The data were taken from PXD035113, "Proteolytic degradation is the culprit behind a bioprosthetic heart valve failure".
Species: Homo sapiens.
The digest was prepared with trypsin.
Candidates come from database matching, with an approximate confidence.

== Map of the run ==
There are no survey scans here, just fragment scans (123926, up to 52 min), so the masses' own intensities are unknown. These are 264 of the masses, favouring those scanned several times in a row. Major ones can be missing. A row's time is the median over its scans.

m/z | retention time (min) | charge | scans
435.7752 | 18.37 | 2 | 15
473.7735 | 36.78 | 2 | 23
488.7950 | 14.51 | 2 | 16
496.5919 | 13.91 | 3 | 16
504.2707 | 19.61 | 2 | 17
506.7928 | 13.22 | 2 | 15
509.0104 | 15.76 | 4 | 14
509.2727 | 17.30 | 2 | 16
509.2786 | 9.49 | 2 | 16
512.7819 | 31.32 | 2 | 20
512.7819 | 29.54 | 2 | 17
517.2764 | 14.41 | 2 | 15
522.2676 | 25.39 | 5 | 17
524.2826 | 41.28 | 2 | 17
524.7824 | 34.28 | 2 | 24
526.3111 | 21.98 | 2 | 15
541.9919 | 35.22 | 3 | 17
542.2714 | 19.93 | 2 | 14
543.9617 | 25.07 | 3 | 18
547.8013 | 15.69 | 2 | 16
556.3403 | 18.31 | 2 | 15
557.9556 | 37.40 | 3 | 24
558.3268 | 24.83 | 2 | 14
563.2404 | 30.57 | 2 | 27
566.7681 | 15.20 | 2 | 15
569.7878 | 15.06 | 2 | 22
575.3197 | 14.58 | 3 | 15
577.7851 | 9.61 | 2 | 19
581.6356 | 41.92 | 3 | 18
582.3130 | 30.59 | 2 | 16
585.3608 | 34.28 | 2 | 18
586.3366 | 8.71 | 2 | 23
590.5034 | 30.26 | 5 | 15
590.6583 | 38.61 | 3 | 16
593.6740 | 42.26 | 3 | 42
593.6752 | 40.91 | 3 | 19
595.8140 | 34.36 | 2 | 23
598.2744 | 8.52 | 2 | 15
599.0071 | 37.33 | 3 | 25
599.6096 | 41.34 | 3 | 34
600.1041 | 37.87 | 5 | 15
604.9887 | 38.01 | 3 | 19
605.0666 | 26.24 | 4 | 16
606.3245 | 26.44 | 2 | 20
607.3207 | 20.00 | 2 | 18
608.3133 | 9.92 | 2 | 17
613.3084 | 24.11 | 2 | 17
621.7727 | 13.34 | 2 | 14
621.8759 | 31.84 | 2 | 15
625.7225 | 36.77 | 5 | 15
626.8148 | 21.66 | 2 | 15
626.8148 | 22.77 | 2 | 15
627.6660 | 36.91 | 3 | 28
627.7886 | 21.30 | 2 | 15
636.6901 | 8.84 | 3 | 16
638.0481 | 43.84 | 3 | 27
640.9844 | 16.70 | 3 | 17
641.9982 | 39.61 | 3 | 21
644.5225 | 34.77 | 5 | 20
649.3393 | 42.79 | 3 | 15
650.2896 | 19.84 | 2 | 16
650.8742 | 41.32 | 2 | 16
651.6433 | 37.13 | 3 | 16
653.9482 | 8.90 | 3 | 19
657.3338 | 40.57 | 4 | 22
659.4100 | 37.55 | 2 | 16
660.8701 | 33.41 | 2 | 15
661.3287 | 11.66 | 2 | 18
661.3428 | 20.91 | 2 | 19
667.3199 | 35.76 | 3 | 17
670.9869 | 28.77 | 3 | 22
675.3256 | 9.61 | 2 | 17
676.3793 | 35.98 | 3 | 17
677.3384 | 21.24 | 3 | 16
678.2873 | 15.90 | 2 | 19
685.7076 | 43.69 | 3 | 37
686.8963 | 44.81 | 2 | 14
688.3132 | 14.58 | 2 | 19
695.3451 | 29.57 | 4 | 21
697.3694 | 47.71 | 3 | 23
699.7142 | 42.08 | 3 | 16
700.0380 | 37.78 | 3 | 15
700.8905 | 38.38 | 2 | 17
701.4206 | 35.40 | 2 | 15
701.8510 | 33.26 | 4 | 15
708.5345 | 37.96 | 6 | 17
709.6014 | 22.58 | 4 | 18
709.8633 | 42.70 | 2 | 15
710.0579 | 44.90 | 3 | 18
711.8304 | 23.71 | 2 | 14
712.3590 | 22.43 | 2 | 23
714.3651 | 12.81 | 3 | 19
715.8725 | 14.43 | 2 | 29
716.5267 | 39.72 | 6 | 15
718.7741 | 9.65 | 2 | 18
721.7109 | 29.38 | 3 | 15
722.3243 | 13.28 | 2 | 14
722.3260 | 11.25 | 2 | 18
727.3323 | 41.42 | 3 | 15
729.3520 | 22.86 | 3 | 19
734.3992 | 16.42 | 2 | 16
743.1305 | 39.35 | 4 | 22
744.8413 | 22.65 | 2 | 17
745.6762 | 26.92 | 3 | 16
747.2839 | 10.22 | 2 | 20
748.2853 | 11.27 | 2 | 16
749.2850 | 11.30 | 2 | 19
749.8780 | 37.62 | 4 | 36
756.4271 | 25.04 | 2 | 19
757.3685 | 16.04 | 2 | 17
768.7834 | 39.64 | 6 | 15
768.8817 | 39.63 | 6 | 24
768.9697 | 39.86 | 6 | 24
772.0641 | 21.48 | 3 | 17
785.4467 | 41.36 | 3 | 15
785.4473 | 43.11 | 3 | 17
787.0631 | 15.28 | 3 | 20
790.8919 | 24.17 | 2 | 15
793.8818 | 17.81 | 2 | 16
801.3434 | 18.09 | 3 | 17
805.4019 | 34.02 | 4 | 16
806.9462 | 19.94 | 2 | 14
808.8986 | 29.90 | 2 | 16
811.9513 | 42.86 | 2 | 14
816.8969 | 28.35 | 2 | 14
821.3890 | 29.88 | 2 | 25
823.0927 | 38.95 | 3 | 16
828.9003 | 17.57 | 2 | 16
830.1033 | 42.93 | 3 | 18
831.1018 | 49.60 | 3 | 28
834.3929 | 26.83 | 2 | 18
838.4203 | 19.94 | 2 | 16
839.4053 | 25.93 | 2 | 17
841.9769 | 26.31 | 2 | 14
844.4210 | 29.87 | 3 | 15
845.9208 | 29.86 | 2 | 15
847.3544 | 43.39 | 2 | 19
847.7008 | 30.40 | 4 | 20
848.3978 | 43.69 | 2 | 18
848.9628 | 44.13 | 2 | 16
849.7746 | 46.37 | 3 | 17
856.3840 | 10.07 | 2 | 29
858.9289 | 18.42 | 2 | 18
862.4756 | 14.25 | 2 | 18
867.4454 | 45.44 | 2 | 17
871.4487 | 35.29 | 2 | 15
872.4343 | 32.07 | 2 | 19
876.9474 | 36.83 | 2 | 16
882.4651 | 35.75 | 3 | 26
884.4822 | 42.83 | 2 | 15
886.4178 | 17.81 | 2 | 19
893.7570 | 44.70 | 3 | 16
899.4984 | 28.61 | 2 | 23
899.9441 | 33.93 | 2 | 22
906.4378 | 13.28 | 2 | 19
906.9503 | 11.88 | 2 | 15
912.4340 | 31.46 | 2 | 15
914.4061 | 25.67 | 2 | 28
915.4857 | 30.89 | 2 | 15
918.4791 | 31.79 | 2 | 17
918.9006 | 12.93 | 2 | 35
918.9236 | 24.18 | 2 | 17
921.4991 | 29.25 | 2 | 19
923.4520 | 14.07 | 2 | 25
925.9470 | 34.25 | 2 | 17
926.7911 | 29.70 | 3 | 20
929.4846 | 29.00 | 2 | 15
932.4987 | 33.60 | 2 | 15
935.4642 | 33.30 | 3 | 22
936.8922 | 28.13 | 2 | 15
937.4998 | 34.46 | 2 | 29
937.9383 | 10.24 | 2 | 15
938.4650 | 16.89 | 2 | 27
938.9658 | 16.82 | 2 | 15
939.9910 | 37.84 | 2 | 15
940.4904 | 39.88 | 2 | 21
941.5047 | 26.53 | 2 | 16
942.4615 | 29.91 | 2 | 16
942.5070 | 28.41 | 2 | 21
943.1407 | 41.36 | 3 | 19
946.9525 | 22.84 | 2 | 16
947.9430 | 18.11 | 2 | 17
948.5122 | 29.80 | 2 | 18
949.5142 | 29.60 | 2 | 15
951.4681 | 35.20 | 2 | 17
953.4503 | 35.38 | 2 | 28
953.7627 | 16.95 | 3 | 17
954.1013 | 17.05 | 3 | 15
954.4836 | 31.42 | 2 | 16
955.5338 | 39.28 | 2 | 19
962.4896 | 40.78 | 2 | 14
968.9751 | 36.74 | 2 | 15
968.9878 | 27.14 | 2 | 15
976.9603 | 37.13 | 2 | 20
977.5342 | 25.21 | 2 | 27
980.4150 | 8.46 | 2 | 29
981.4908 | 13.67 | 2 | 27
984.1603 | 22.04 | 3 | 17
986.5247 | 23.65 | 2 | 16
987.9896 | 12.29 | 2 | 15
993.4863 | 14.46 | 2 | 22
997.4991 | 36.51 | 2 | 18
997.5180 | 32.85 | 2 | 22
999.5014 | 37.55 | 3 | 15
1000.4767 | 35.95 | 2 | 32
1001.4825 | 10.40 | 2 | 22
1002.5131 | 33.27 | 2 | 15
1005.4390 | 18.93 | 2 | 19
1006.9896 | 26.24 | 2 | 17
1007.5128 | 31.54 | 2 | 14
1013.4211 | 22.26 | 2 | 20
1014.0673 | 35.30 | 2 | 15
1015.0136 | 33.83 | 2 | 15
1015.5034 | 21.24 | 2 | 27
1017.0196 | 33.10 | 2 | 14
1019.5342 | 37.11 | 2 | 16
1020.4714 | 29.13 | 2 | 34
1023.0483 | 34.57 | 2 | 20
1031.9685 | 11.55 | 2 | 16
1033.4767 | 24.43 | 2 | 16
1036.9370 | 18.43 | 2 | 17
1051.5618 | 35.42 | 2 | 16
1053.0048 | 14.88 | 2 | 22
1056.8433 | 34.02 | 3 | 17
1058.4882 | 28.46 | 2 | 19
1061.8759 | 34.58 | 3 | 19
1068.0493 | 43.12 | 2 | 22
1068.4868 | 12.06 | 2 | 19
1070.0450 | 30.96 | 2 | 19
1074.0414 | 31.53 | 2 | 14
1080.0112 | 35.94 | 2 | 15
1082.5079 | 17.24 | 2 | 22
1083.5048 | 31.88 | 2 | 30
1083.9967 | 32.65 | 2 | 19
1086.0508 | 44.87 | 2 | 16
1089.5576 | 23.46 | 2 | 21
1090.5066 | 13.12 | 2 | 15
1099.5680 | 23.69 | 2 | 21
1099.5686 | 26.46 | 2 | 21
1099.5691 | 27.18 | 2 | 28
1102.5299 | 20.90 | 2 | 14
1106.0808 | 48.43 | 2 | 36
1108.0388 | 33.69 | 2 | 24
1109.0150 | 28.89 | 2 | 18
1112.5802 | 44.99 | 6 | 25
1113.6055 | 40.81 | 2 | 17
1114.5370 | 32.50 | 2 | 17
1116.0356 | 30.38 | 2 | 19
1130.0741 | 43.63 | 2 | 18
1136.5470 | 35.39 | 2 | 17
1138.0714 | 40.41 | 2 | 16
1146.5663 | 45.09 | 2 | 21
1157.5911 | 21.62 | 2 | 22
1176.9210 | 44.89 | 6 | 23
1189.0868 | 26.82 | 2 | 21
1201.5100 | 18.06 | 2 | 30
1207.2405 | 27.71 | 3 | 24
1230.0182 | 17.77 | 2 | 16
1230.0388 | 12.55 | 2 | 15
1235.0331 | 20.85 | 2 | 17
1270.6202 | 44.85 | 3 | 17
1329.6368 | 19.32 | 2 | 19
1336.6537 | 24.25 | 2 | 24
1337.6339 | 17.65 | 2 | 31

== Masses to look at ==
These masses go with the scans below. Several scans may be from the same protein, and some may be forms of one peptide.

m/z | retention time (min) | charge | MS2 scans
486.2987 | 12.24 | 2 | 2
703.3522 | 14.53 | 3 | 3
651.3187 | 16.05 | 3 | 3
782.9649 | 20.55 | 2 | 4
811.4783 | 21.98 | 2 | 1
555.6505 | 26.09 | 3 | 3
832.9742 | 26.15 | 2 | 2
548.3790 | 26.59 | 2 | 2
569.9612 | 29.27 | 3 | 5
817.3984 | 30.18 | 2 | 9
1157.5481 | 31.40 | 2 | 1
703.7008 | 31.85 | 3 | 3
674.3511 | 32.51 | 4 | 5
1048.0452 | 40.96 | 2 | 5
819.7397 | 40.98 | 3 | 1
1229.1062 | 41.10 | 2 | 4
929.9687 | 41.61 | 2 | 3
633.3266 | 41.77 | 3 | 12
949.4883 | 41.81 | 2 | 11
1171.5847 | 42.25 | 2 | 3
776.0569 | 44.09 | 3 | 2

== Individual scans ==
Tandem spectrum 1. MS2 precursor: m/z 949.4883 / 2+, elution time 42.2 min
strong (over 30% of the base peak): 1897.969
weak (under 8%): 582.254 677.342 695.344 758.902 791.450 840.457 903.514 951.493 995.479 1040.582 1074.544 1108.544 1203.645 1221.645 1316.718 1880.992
Candidate peptides:
- AFYAELYHIISSNLEK (confidence 90%)
Fragment assignments: b5 (582.254) | y6 (677.342) | b6 (695.344) | y13^2+ (758.902) | y8 (903.514) | b8 (995.479) | y9 (1040.582) | b9 (1108.544) | y10 (1203.645) | b10 (1221.645) | y11 (1316.718) | precursor (1897.969)

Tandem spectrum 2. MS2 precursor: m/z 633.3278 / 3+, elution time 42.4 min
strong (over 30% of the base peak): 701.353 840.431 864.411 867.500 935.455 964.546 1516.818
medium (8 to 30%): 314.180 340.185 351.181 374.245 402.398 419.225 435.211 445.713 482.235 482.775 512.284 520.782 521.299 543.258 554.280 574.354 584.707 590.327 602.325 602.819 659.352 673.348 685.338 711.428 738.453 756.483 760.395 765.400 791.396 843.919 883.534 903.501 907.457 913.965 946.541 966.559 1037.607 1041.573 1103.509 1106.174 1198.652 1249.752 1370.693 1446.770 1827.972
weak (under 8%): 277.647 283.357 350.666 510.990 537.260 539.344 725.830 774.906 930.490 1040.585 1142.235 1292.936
Candidate peptides:
- AFYAELYHIISSNLEK (confidence 90%)
Fragment assignments: b4-H2O (435.211) | y9-NH3^2+ (512.284) | y9^2+ (520.782) | y10^2+ (602.325) | y14^2+ (840.431) | y8 (903.501) | y15^2+ (913.965) | y9 (1040.585) | y13 (1516.818)

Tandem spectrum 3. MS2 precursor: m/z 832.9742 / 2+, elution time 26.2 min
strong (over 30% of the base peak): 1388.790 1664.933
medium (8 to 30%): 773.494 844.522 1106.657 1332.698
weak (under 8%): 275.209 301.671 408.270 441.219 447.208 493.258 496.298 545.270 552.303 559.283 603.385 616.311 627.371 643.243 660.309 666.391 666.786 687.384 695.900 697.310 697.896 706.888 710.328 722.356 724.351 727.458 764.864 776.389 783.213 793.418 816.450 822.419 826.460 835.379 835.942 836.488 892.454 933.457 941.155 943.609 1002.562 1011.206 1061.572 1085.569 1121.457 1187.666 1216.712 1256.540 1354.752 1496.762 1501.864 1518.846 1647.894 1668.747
Candidate peptides:
- YLGPQYVAGITNLKK (confidence 99%)
Fragment assignments: y2 (275.209) | b5 (559.283) | y5 (603.385) | int(PQYVAG) (616.311) | y12^2+ (666.391) | b6 (722.356) | y7 (773.494) | y8 (844.522) | b8 (892.454) | y9 (943.609) | y10 (1106.657) | y11-H2O (1216.712) | y13 (1388.790) | y14 (1501.864) | b14 (1518.846)

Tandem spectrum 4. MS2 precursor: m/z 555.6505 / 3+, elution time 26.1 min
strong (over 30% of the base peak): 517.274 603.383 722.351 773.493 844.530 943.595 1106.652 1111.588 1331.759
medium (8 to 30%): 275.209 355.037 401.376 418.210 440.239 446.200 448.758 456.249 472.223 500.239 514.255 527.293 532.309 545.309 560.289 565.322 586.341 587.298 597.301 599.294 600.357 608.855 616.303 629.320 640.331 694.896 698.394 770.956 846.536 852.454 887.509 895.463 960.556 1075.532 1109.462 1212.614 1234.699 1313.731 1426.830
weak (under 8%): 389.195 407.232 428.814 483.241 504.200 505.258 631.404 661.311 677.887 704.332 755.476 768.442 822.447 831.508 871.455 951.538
The same neutral mass as scan 3, at another charge and at about the same time. The peaks in common include scan 3's b6, y2, y5, y7, y8, y9 and y10.
Candidate peptides:
- YLGPQYVAGITNLKK (confidence 99%)
Fragment assignments: y2 (275.209) | int(GPQY) (446.200) | y10-NH3^2+ (545.309) | y5 (603.383) | y11-H2O^2+ (608.855) | y13^2+ (694.896) | b6-H2O (704.332) | b6 (722.351) | y7-H2O (755.476) | y7 (773.493) | y8 (844.530) | y9 (943.595) | y10 (1106.652) | y11 (1234.699) | y12 (1331.759)

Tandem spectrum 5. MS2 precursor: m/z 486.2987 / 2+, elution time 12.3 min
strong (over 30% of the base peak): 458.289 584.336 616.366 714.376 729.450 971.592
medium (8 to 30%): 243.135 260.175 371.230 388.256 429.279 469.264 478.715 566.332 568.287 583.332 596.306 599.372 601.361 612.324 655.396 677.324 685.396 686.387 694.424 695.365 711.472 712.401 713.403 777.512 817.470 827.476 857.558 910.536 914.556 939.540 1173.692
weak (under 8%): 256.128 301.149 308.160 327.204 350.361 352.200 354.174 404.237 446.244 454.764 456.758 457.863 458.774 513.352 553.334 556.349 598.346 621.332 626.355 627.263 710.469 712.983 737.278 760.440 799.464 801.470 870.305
Candidate peptides:
- GGKIEVQLK (confidence 99%)
Fragment assignments: b5^2+ (243.135) | y3-NH3 (371.230) | y3 (388.256) | b8-H2O^2+ (404.237) | y7^2+ (429.279) | a6 (556.349) | b6-H2O (566.332) | b6 (584.336) | y5-H2O (598.346) | y5 (616.366) | b7-NH3 (695.365) | b7 (712.401) | y6 (729.450) | y7 (857.558) | y8 (914.556) | precursor (971.592)

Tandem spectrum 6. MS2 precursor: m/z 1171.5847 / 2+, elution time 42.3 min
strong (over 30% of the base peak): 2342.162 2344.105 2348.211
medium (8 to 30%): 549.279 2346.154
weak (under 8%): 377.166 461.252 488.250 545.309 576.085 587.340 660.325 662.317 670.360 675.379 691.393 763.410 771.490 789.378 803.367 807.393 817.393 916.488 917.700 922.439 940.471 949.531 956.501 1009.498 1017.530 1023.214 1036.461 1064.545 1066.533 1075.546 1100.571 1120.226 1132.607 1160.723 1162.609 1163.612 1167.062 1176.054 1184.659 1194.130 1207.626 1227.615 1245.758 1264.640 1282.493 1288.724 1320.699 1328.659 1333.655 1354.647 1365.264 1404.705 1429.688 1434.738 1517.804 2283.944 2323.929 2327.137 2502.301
Candidate peptides:
- M(ox)LTATQYIAPLMANFDPSVSR (confidence 90%)
Fragment assignments: y5 (545.309) | y6 (660.325) | b6 (662.317) | y7-H2O (789.378) | y7 (807.393) | b9 (1009.498) | y12 (1333.655) | y13 (1404.705) | y14 (1517.804) | precursor (2342.162)

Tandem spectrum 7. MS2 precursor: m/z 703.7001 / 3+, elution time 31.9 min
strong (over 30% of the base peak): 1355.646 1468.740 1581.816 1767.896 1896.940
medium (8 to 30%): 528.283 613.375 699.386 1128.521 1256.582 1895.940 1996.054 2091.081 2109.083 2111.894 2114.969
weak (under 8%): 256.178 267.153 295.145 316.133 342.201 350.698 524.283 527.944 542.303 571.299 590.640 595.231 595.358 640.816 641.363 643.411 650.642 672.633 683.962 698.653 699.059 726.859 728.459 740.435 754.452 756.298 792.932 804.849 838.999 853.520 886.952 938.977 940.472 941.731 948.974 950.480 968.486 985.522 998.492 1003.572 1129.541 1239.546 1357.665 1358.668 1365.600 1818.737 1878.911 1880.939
Candidate peptides:
- LVEWIIVQC(cam)GPDVGRPDR (confidence 99%)
Fragment assignments: b3 (342.201) | b4 (528.283) | a5 (613.375) | b5 (641.363) | y6 (699.386) | b6 (754.452) | b7 (853.520) | y16-NH3^2+ (940.472) | y16^2+ (948.974) | y9-H2O (950.480) | y9 (968.486) | y17^2+ (998.492) | y10 (1128.521) | y11-NH3 (1239.546) | y11 (1256.582) | y12 (1355.646) | y13 (1468.740) | y14 (1581.816) | y15 (1767.896) | y16-H2O (1878.911) | y16 (1896.940) | precursor (2109.083)

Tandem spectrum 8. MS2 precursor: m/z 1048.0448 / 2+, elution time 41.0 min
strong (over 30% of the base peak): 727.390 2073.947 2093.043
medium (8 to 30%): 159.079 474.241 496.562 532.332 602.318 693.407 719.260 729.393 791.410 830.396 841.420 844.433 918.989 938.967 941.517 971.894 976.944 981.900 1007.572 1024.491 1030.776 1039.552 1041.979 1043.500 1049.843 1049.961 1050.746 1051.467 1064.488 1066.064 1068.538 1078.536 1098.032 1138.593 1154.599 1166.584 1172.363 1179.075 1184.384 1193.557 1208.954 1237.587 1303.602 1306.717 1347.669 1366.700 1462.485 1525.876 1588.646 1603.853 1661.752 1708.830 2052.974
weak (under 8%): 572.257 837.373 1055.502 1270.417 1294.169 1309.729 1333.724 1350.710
Candidate peptides:
- SAFSVGLETYVTIPNMPIR (confidence 90%)
Fragment assignments: b2 (159.079) | b5-H2O (474.241) | y6 (727.390) | y8 (941.517) | precursor-NH3^2+ (1039.552) | b10 (1055.502) | b12-H2O (1237.587) | b13-H2O (1350.710) | y14 (1603.853)

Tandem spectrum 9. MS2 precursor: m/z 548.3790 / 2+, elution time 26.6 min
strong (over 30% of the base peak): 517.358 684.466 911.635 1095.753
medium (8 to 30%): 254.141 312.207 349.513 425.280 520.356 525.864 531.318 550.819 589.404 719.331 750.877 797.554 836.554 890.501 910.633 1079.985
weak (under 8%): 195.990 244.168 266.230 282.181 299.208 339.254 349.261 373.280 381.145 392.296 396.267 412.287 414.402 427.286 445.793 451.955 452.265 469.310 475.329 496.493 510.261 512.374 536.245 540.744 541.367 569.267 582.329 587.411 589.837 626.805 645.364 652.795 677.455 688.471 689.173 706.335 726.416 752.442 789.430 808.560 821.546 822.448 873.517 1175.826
Candidate peptides:
- (cam)-KLIPITIIK (confidence 50%)
- K(cam)LIPITIIK (confidence 40%)
Fragment assignments (best match): b2-NH3 (282.181) | b2 (299.208) | y3 (373.280) | b3 (412.287) | b8^2+ (475.329) | y5 (587.411) | y6 (684.466) | y7 (797.554) | a7 (808.560) | b7 (836.554) | y8 (910.633) | precursor (1095.753)

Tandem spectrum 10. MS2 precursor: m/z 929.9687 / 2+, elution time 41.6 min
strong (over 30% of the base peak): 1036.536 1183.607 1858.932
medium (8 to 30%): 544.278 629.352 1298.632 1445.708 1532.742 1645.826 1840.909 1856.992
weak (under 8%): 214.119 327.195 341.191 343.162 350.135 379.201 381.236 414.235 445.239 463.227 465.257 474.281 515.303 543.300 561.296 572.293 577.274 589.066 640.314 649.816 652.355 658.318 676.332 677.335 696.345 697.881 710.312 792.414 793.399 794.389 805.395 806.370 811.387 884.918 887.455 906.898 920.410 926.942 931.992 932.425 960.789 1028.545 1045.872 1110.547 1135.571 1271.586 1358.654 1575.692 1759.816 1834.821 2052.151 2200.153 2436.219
Candidate peptides:
- VNLSFDFPFYGHFLR (confidence 99%)
Fragment assignments: b2 (214.119) | int(SFD) (350.135) | b4 (414.235) | b5-H2O (543.300) | b5-NH3 (544.278) | b5 (561.296) | y5 (629.352) | y10^2+ (649.816) | b6-H2O (658.318) | b6 (676.332) | y6 (792.414) | b7-H2O (805.395) | b7-NH3 (806.370) | y8 (1036.536) | y9 (1183.607) | y10 (1298.632) | y11 (1445.708) | y12 (1532.742) | y13 (1645.826) | precursor (1858.932)

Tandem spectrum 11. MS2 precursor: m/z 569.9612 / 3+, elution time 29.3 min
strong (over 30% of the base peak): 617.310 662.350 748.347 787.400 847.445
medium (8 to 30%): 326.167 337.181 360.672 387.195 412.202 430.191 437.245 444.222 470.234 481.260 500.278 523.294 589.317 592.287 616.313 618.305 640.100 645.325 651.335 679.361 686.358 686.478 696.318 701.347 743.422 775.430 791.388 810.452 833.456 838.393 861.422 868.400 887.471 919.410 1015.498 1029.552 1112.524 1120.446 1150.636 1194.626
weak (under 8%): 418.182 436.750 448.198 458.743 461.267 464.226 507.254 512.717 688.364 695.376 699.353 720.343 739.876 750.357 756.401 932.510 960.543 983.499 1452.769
Candidate peptides:
- SRPEFMLPVHFYGK (confidence 90%)
Fragment assignments: y5^2+ (326.167) | int(HFY) (448.198) | b4 (470.234) | int(PVHF) (481.260) | b5 (617.310) | y5 (651.335) | b11-H2O^2+ (662.350) | int(PVHFYG) (701.347) | b6 (748.347) | y7 (847.445) | b7 (861.422) | y8 (960.543) | b10 (1194.626)

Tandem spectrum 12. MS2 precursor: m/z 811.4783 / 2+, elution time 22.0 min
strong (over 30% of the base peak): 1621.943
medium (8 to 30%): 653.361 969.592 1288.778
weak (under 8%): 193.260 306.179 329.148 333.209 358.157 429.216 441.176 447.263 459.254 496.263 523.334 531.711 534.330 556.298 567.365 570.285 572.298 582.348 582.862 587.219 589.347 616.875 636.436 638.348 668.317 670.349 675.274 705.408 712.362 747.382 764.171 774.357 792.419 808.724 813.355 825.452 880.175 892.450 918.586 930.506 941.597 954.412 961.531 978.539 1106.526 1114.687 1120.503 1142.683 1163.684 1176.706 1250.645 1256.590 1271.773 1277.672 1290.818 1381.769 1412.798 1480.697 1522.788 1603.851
Candidate peptides:
- (cam)-YLIVVRPAPPPSQK (confidence 30%)
- something else (confidence 70%)
Fragment assignments: a2 (306.179) | b3 (447.263) | y4 (459.254) | y5 (556.298) | b10^2+ (582.348) | y6 (653.361) | a8 (941.597) | b8 (969.592) | b10 (1163.684) | y12 (1288.778) | precursor (1621.943)

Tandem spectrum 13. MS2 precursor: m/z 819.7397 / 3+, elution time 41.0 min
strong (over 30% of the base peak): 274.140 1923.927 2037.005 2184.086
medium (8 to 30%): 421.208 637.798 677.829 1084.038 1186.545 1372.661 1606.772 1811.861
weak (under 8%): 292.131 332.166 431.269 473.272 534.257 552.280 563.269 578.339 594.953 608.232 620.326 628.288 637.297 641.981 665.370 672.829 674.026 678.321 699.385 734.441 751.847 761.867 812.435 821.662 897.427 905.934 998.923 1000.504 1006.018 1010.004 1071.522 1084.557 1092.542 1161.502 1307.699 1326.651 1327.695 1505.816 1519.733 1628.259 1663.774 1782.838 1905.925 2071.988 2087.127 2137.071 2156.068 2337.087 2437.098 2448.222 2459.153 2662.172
Candidate peptides:
- KGHIYQGSEADSVFSGFLIFPSA (confidence 99%)
Fragment assignments: y3 (274.140) | int(YQ) (292.131) | y4 (421.208) | int(GFLI) (431.269) | b12-H2O^2+ (628.288) | b12^2+ (637.297) | b13-H2O^2+ (677.829) | b13-NH3^2+ (678.321) | b14-NH3^2+ (751.847) | b17-NH3^2+ (897.427) | b17^2+ (905.934) | b9 (1000.504) | b19-H2O^2+ (1010.004) | b10 (1071.522) | b20-NH3^2+ (1084.038) | b20^2+ (1092.542) | b11 (1186.545) | b13 (1372.661) | b14 (1519.733) | b15 (1606.772) | b16 (1663.774) | b18-H2O (1905.925) | b18 (1923.927) | b19 (2037.005) | b20 (2184.086)

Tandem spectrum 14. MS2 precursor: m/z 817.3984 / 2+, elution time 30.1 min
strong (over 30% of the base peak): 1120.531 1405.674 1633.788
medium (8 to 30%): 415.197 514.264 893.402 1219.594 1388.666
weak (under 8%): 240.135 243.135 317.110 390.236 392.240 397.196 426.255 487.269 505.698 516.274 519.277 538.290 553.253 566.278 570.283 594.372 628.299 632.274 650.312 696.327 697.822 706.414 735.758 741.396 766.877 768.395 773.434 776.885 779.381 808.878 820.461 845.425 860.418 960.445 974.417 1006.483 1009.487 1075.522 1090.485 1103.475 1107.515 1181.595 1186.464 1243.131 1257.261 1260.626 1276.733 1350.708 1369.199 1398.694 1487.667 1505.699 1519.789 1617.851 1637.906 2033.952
Candidate peptides:
- DLWVNIDQMEKDK (confidence 99%)
Fragment assignments: y3 (390.236) | b3 (415.197) | b4 (514.264) | y4 (519.277) | b5 (628.299) | y5 (650.312) | b6 (741.396) | precursor-NH3^2+ (808.878) | y7 (893.402) | y8 (1006.483) | y9 (1120.531) | y10 (1219.594) | y11-NH3 (1388.666) | y11 (1405.674) | b12 (1487.667) | precursor (1633.788)

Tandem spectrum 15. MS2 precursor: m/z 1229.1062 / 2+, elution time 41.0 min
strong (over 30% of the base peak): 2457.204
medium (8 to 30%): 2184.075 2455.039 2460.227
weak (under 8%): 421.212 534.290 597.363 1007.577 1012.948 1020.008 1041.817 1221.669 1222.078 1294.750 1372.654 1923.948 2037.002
Same neutral mass as scan 13, at another charge and at about the same time. The peaks in common include that scan's b13, b18, b19, b20 and y4.
Candidate peptides:
- KGHIYQGSEADSVFSGFLIFPSA (confidence 60%)
- something else (confidence 40%)
Fragment assignments: y4 (421.212) | y5 (534.290) | b13 (1372.654) | b18 (1923.948) | b19 (2037.002) | b20 (2184.075) | precursor (2457.204)

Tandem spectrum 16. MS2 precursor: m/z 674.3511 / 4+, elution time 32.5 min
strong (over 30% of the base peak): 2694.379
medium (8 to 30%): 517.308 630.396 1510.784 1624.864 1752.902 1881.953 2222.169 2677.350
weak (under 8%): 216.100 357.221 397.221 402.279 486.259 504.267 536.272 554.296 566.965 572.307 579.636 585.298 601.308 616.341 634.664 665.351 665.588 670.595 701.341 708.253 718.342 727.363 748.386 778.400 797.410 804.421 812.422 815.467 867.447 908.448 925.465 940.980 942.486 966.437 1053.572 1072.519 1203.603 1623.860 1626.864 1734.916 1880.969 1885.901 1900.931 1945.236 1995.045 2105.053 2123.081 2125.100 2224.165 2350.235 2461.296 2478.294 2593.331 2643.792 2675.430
Candidate peptides: unknown

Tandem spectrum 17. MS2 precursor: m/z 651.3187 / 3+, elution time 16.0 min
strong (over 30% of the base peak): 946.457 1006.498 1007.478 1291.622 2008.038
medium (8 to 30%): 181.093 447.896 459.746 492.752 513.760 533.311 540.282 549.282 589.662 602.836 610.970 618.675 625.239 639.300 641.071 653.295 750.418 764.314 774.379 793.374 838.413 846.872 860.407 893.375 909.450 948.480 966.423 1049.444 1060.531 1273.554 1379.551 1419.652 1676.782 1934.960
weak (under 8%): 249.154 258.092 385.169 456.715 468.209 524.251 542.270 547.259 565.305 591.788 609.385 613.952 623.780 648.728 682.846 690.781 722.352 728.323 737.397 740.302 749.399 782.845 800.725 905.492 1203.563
Candidate peptides:
- YIQKPDNSPC(cam)SITDSVK (confidence 99%)
Fragment assignments: b9-NH3^2+ (513.760) | b4 (533.311) | y10^2+ (547.259) | y5 (549.282) | y12-NH3^2+ (653.295) | y7 (749.399) | y14^2+ (774.379) | y15^2+ (838.413) | y8 (909.450) | b8 (946.457) | y9 (1006.498) | b10 (1203.563) | b11-NH3 (1273.554) | y13 (1419.652)

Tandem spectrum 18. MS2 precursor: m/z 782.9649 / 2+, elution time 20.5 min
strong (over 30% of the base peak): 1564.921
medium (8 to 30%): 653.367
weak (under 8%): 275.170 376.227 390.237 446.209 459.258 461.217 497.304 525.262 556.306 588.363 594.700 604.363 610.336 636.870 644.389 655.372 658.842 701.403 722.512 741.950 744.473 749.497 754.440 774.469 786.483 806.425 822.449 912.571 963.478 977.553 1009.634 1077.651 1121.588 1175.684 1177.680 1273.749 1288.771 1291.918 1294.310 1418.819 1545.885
Candidate peptides:
- YLIVVRPAPPPSQK (confidence 99%)
Fragment assignments: y2 (275.170) | b3 (390.237) | y4 (459.258) | y5 (556.306) | b12-H2O^2+ (636.870) | y6 (653.367) | b13-NH3^2+ (701.403) | b6 (744.473) | b8 (912.571) | y9 (977.553) | b9 (1009.634) | y11 (1175.684) | b12-NH3 (1273.749) | y12 (1288.771) | b13 (1418.819) | precursor (1564.921)

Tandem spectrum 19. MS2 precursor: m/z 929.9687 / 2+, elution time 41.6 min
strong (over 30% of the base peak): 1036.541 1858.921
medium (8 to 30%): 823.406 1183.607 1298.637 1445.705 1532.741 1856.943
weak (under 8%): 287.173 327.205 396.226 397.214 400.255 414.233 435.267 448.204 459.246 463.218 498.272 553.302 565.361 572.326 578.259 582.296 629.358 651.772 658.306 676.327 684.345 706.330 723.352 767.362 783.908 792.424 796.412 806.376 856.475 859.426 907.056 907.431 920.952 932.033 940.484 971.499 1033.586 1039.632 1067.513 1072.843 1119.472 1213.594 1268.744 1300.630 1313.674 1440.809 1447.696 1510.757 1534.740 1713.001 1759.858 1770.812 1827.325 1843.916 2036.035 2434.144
Same precursor as scan 10 and at about the same time. Recurring here: that scan's b6, y5, y6, y8, y9, y10, y11 and y12.
Candidate peptides:
- VNLSFDFPFYGHFLR (confidence 99%)
Fragment assignments: b3 (327.205) | b4-H2O (396.226) | b4-NH3 (397.214) | b4 (414.233) | y3 (435.267) | int(LSFD) (463.218) | y4 (572.326) | y5 (629.358) | b6 (676.327) | y11^2+ (723.352) | y6 (792.424) | b7-NH3 (806.376) | b7 (823.406) | precursor-H2O^2+ (920.952) | y8 (1036.541) | b9 (1067.513) | y9 (1183.607) | y10 (1298.637) | y11 (1445.705) | y12 (1532.741) | y14 (1759.858) | precursor (1858.921)

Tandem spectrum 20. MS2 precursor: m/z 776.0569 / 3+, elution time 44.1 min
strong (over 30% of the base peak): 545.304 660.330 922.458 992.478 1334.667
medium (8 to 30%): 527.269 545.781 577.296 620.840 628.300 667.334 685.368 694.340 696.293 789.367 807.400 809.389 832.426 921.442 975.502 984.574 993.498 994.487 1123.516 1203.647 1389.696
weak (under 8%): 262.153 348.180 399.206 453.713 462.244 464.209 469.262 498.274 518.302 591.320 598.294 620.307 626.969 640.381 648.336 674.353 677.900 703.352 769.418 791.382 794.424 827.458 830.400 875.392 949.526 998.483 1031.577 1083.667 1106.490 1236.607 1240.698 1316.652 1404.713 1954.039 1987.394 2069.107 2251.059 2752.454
Against scan 6, this peptide measures about 16.01 Da lighter. Shared peaks include that scan's y5, y6, y7 and y13. Moved by the same mass: scan 6's b9 to 993.498.
Candidate peptides:
- MLTATQYIAPLMANFDPSVSR (confidence 99%)
Fragment assignments: y2 (262.153) | b4-H2O (399.206) | y5 (545.304) | b6-H2O (628.300) | y6 (660.330) | y12^2+ (667.334) | y13-NH3^2+ (694.340) | b7-H2O (791.382) | y7 (807.400) | b7 (809.389) | y15-NH3^2+ (832.426) | y8 (921.442) | b8 (922.458) | b9-H2O (975.502) | y9 (992.478) | b9 (993.498) | y10-NH3 (1106.490) | y10 (1123.516) | b11 (1203.647) | y11 (1236.607) | b12-H2O (1316.652) | b12 (1334.667) | y13 (1404.713)

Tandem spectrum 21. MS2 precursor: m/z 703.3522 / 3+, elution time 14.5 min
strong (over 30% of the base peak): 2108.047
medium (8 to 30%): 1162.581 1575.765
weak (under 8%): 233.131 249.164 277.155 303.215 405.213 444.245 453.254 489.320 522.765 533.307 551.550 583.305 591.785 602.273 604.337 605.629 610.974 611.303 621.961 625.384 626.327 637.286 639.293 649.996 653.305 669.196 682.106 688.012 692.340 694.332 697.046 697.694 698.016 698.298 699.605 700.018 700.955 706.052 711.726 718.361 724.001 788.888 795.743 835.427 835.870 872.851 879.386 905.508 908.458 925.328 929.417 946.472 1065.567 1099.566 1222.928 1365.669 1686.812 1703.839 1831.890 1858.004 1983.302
Relative to scan 17, this peptide measures about 156.10 Da heavier. The peaks in common include scan 17's b4 and b8. Moved by the same mass: that scan's y7 to 905.508 (y8 here), y9 to 1162.581 (y10 here), y13 to 1575.765 (y14 here).
Candidate peptides:
- YIQKPDNSPC(cam)SITDSVKR (confidence 90%)
Fragment assignments: a2 (249.164) | b2 (277.155) | y2 (303.215) | b3 (405.213) | y8-H2O^2+ (444.245) | y8^2+ (453.254) | y4 (489.320) | b4 (533.307) | b10^2+ (602.273) | y5 (604.337) | y16^3+ (611.303) | b11-NH3^2+ (637.286) | y8 (905.508) | b8 (946.472) | y10 (1162.581) | y14 (1575.765) | y15-NH3 (1686.812) | y15 (1703.839) | y16 (1831.890) | precursor (2108.047)

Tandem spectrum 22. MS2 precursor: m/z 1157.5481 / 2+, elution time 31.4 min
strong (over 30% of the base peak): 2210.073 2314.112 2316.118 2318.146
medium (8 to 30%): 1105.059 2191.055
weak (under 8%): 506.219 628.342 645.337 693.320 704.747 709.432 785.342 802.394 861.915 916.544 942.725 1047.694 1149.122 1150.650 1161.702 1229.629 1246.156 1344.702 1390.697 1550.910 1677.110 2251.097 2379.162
Candidate peptides: unidentified

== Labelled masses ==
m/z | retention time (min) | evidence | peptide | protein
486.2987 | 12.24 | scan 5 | GGKIEVQLK | PROS1
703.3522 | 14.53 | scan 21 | YIQKPDNSPC(cam)SITDSVKR | ABI3BP
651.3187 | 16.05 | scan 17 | YIQKPDNSPC(cam)SITDSVK | ABI3BP
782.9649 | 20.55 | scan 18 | YLIVVRPAPPPSQK | ABI3BP
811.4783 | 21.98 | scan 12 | (cam)-YLIVVRPAPPPSQK (only a guess) | ABI3BP, if the peptide is right
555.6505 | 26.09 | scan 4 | YLGPQYVAGITNLKK | LTF
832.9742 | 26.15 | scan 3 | YLGPQYVAGITNLKK | LTF
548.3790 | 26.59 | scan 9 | (cam)-KLIPITIIK (site uncertain) | ABI3BP
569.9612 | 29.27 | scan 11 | SRPEFMLPVHFYGK | PYGL
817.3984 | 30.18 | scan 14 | DLWVNIDQMEKDK | PLXDC2
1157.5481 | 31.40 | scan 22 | unknown | -
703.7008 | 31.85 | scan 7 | LVEWIIVQC(cam)GPDVGRPDR | TAGLN
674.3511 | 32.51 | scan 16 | unknown | -
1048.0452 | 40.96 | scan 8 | SAFSVGLETYVTIPNMPIR | ADIPOQ
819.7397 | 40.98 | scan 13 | KGHIYQGSEADSVFSGFLIFPSA | C1QA
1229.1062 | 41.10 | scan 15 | KGHIYQGSEADSVFSGFLIFPSA (uncertain) | C1QA, if the peptide is right
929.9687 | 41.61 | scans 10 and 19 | VNLSFDFPFYGHFLR | PLXDC2
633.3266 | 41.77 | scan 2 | AFYAELYHIISSNLEK | PSME2
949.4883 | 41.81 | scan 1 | AFYAELYHIISSNLEK | PSME2
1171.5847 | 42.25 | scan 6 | M(ox)LTATQYIAPLMANFDPSVSR | PLXDC2
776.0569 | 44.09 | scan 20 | MLTATQYIAPLMANFDPSVSR | PLXDC2

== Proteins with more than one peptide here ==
- Scans 6, 10, 14, 19 and 20: 3 peptides of Plexin domain-containing protein 2 (PLXDC2, Q6UX71). These scans cover residues 130-142, 159-173 and 192-212 of its 529 residues.
- Scans 9, 17, 18 and 21: 4 peptides of Target of Nesh-SH3 (ABI3BP, Q7Z7G0). These scans cover residues 92-105, 239-247 and 798-815 of its 1068 residues. Scan 12 may belong here too.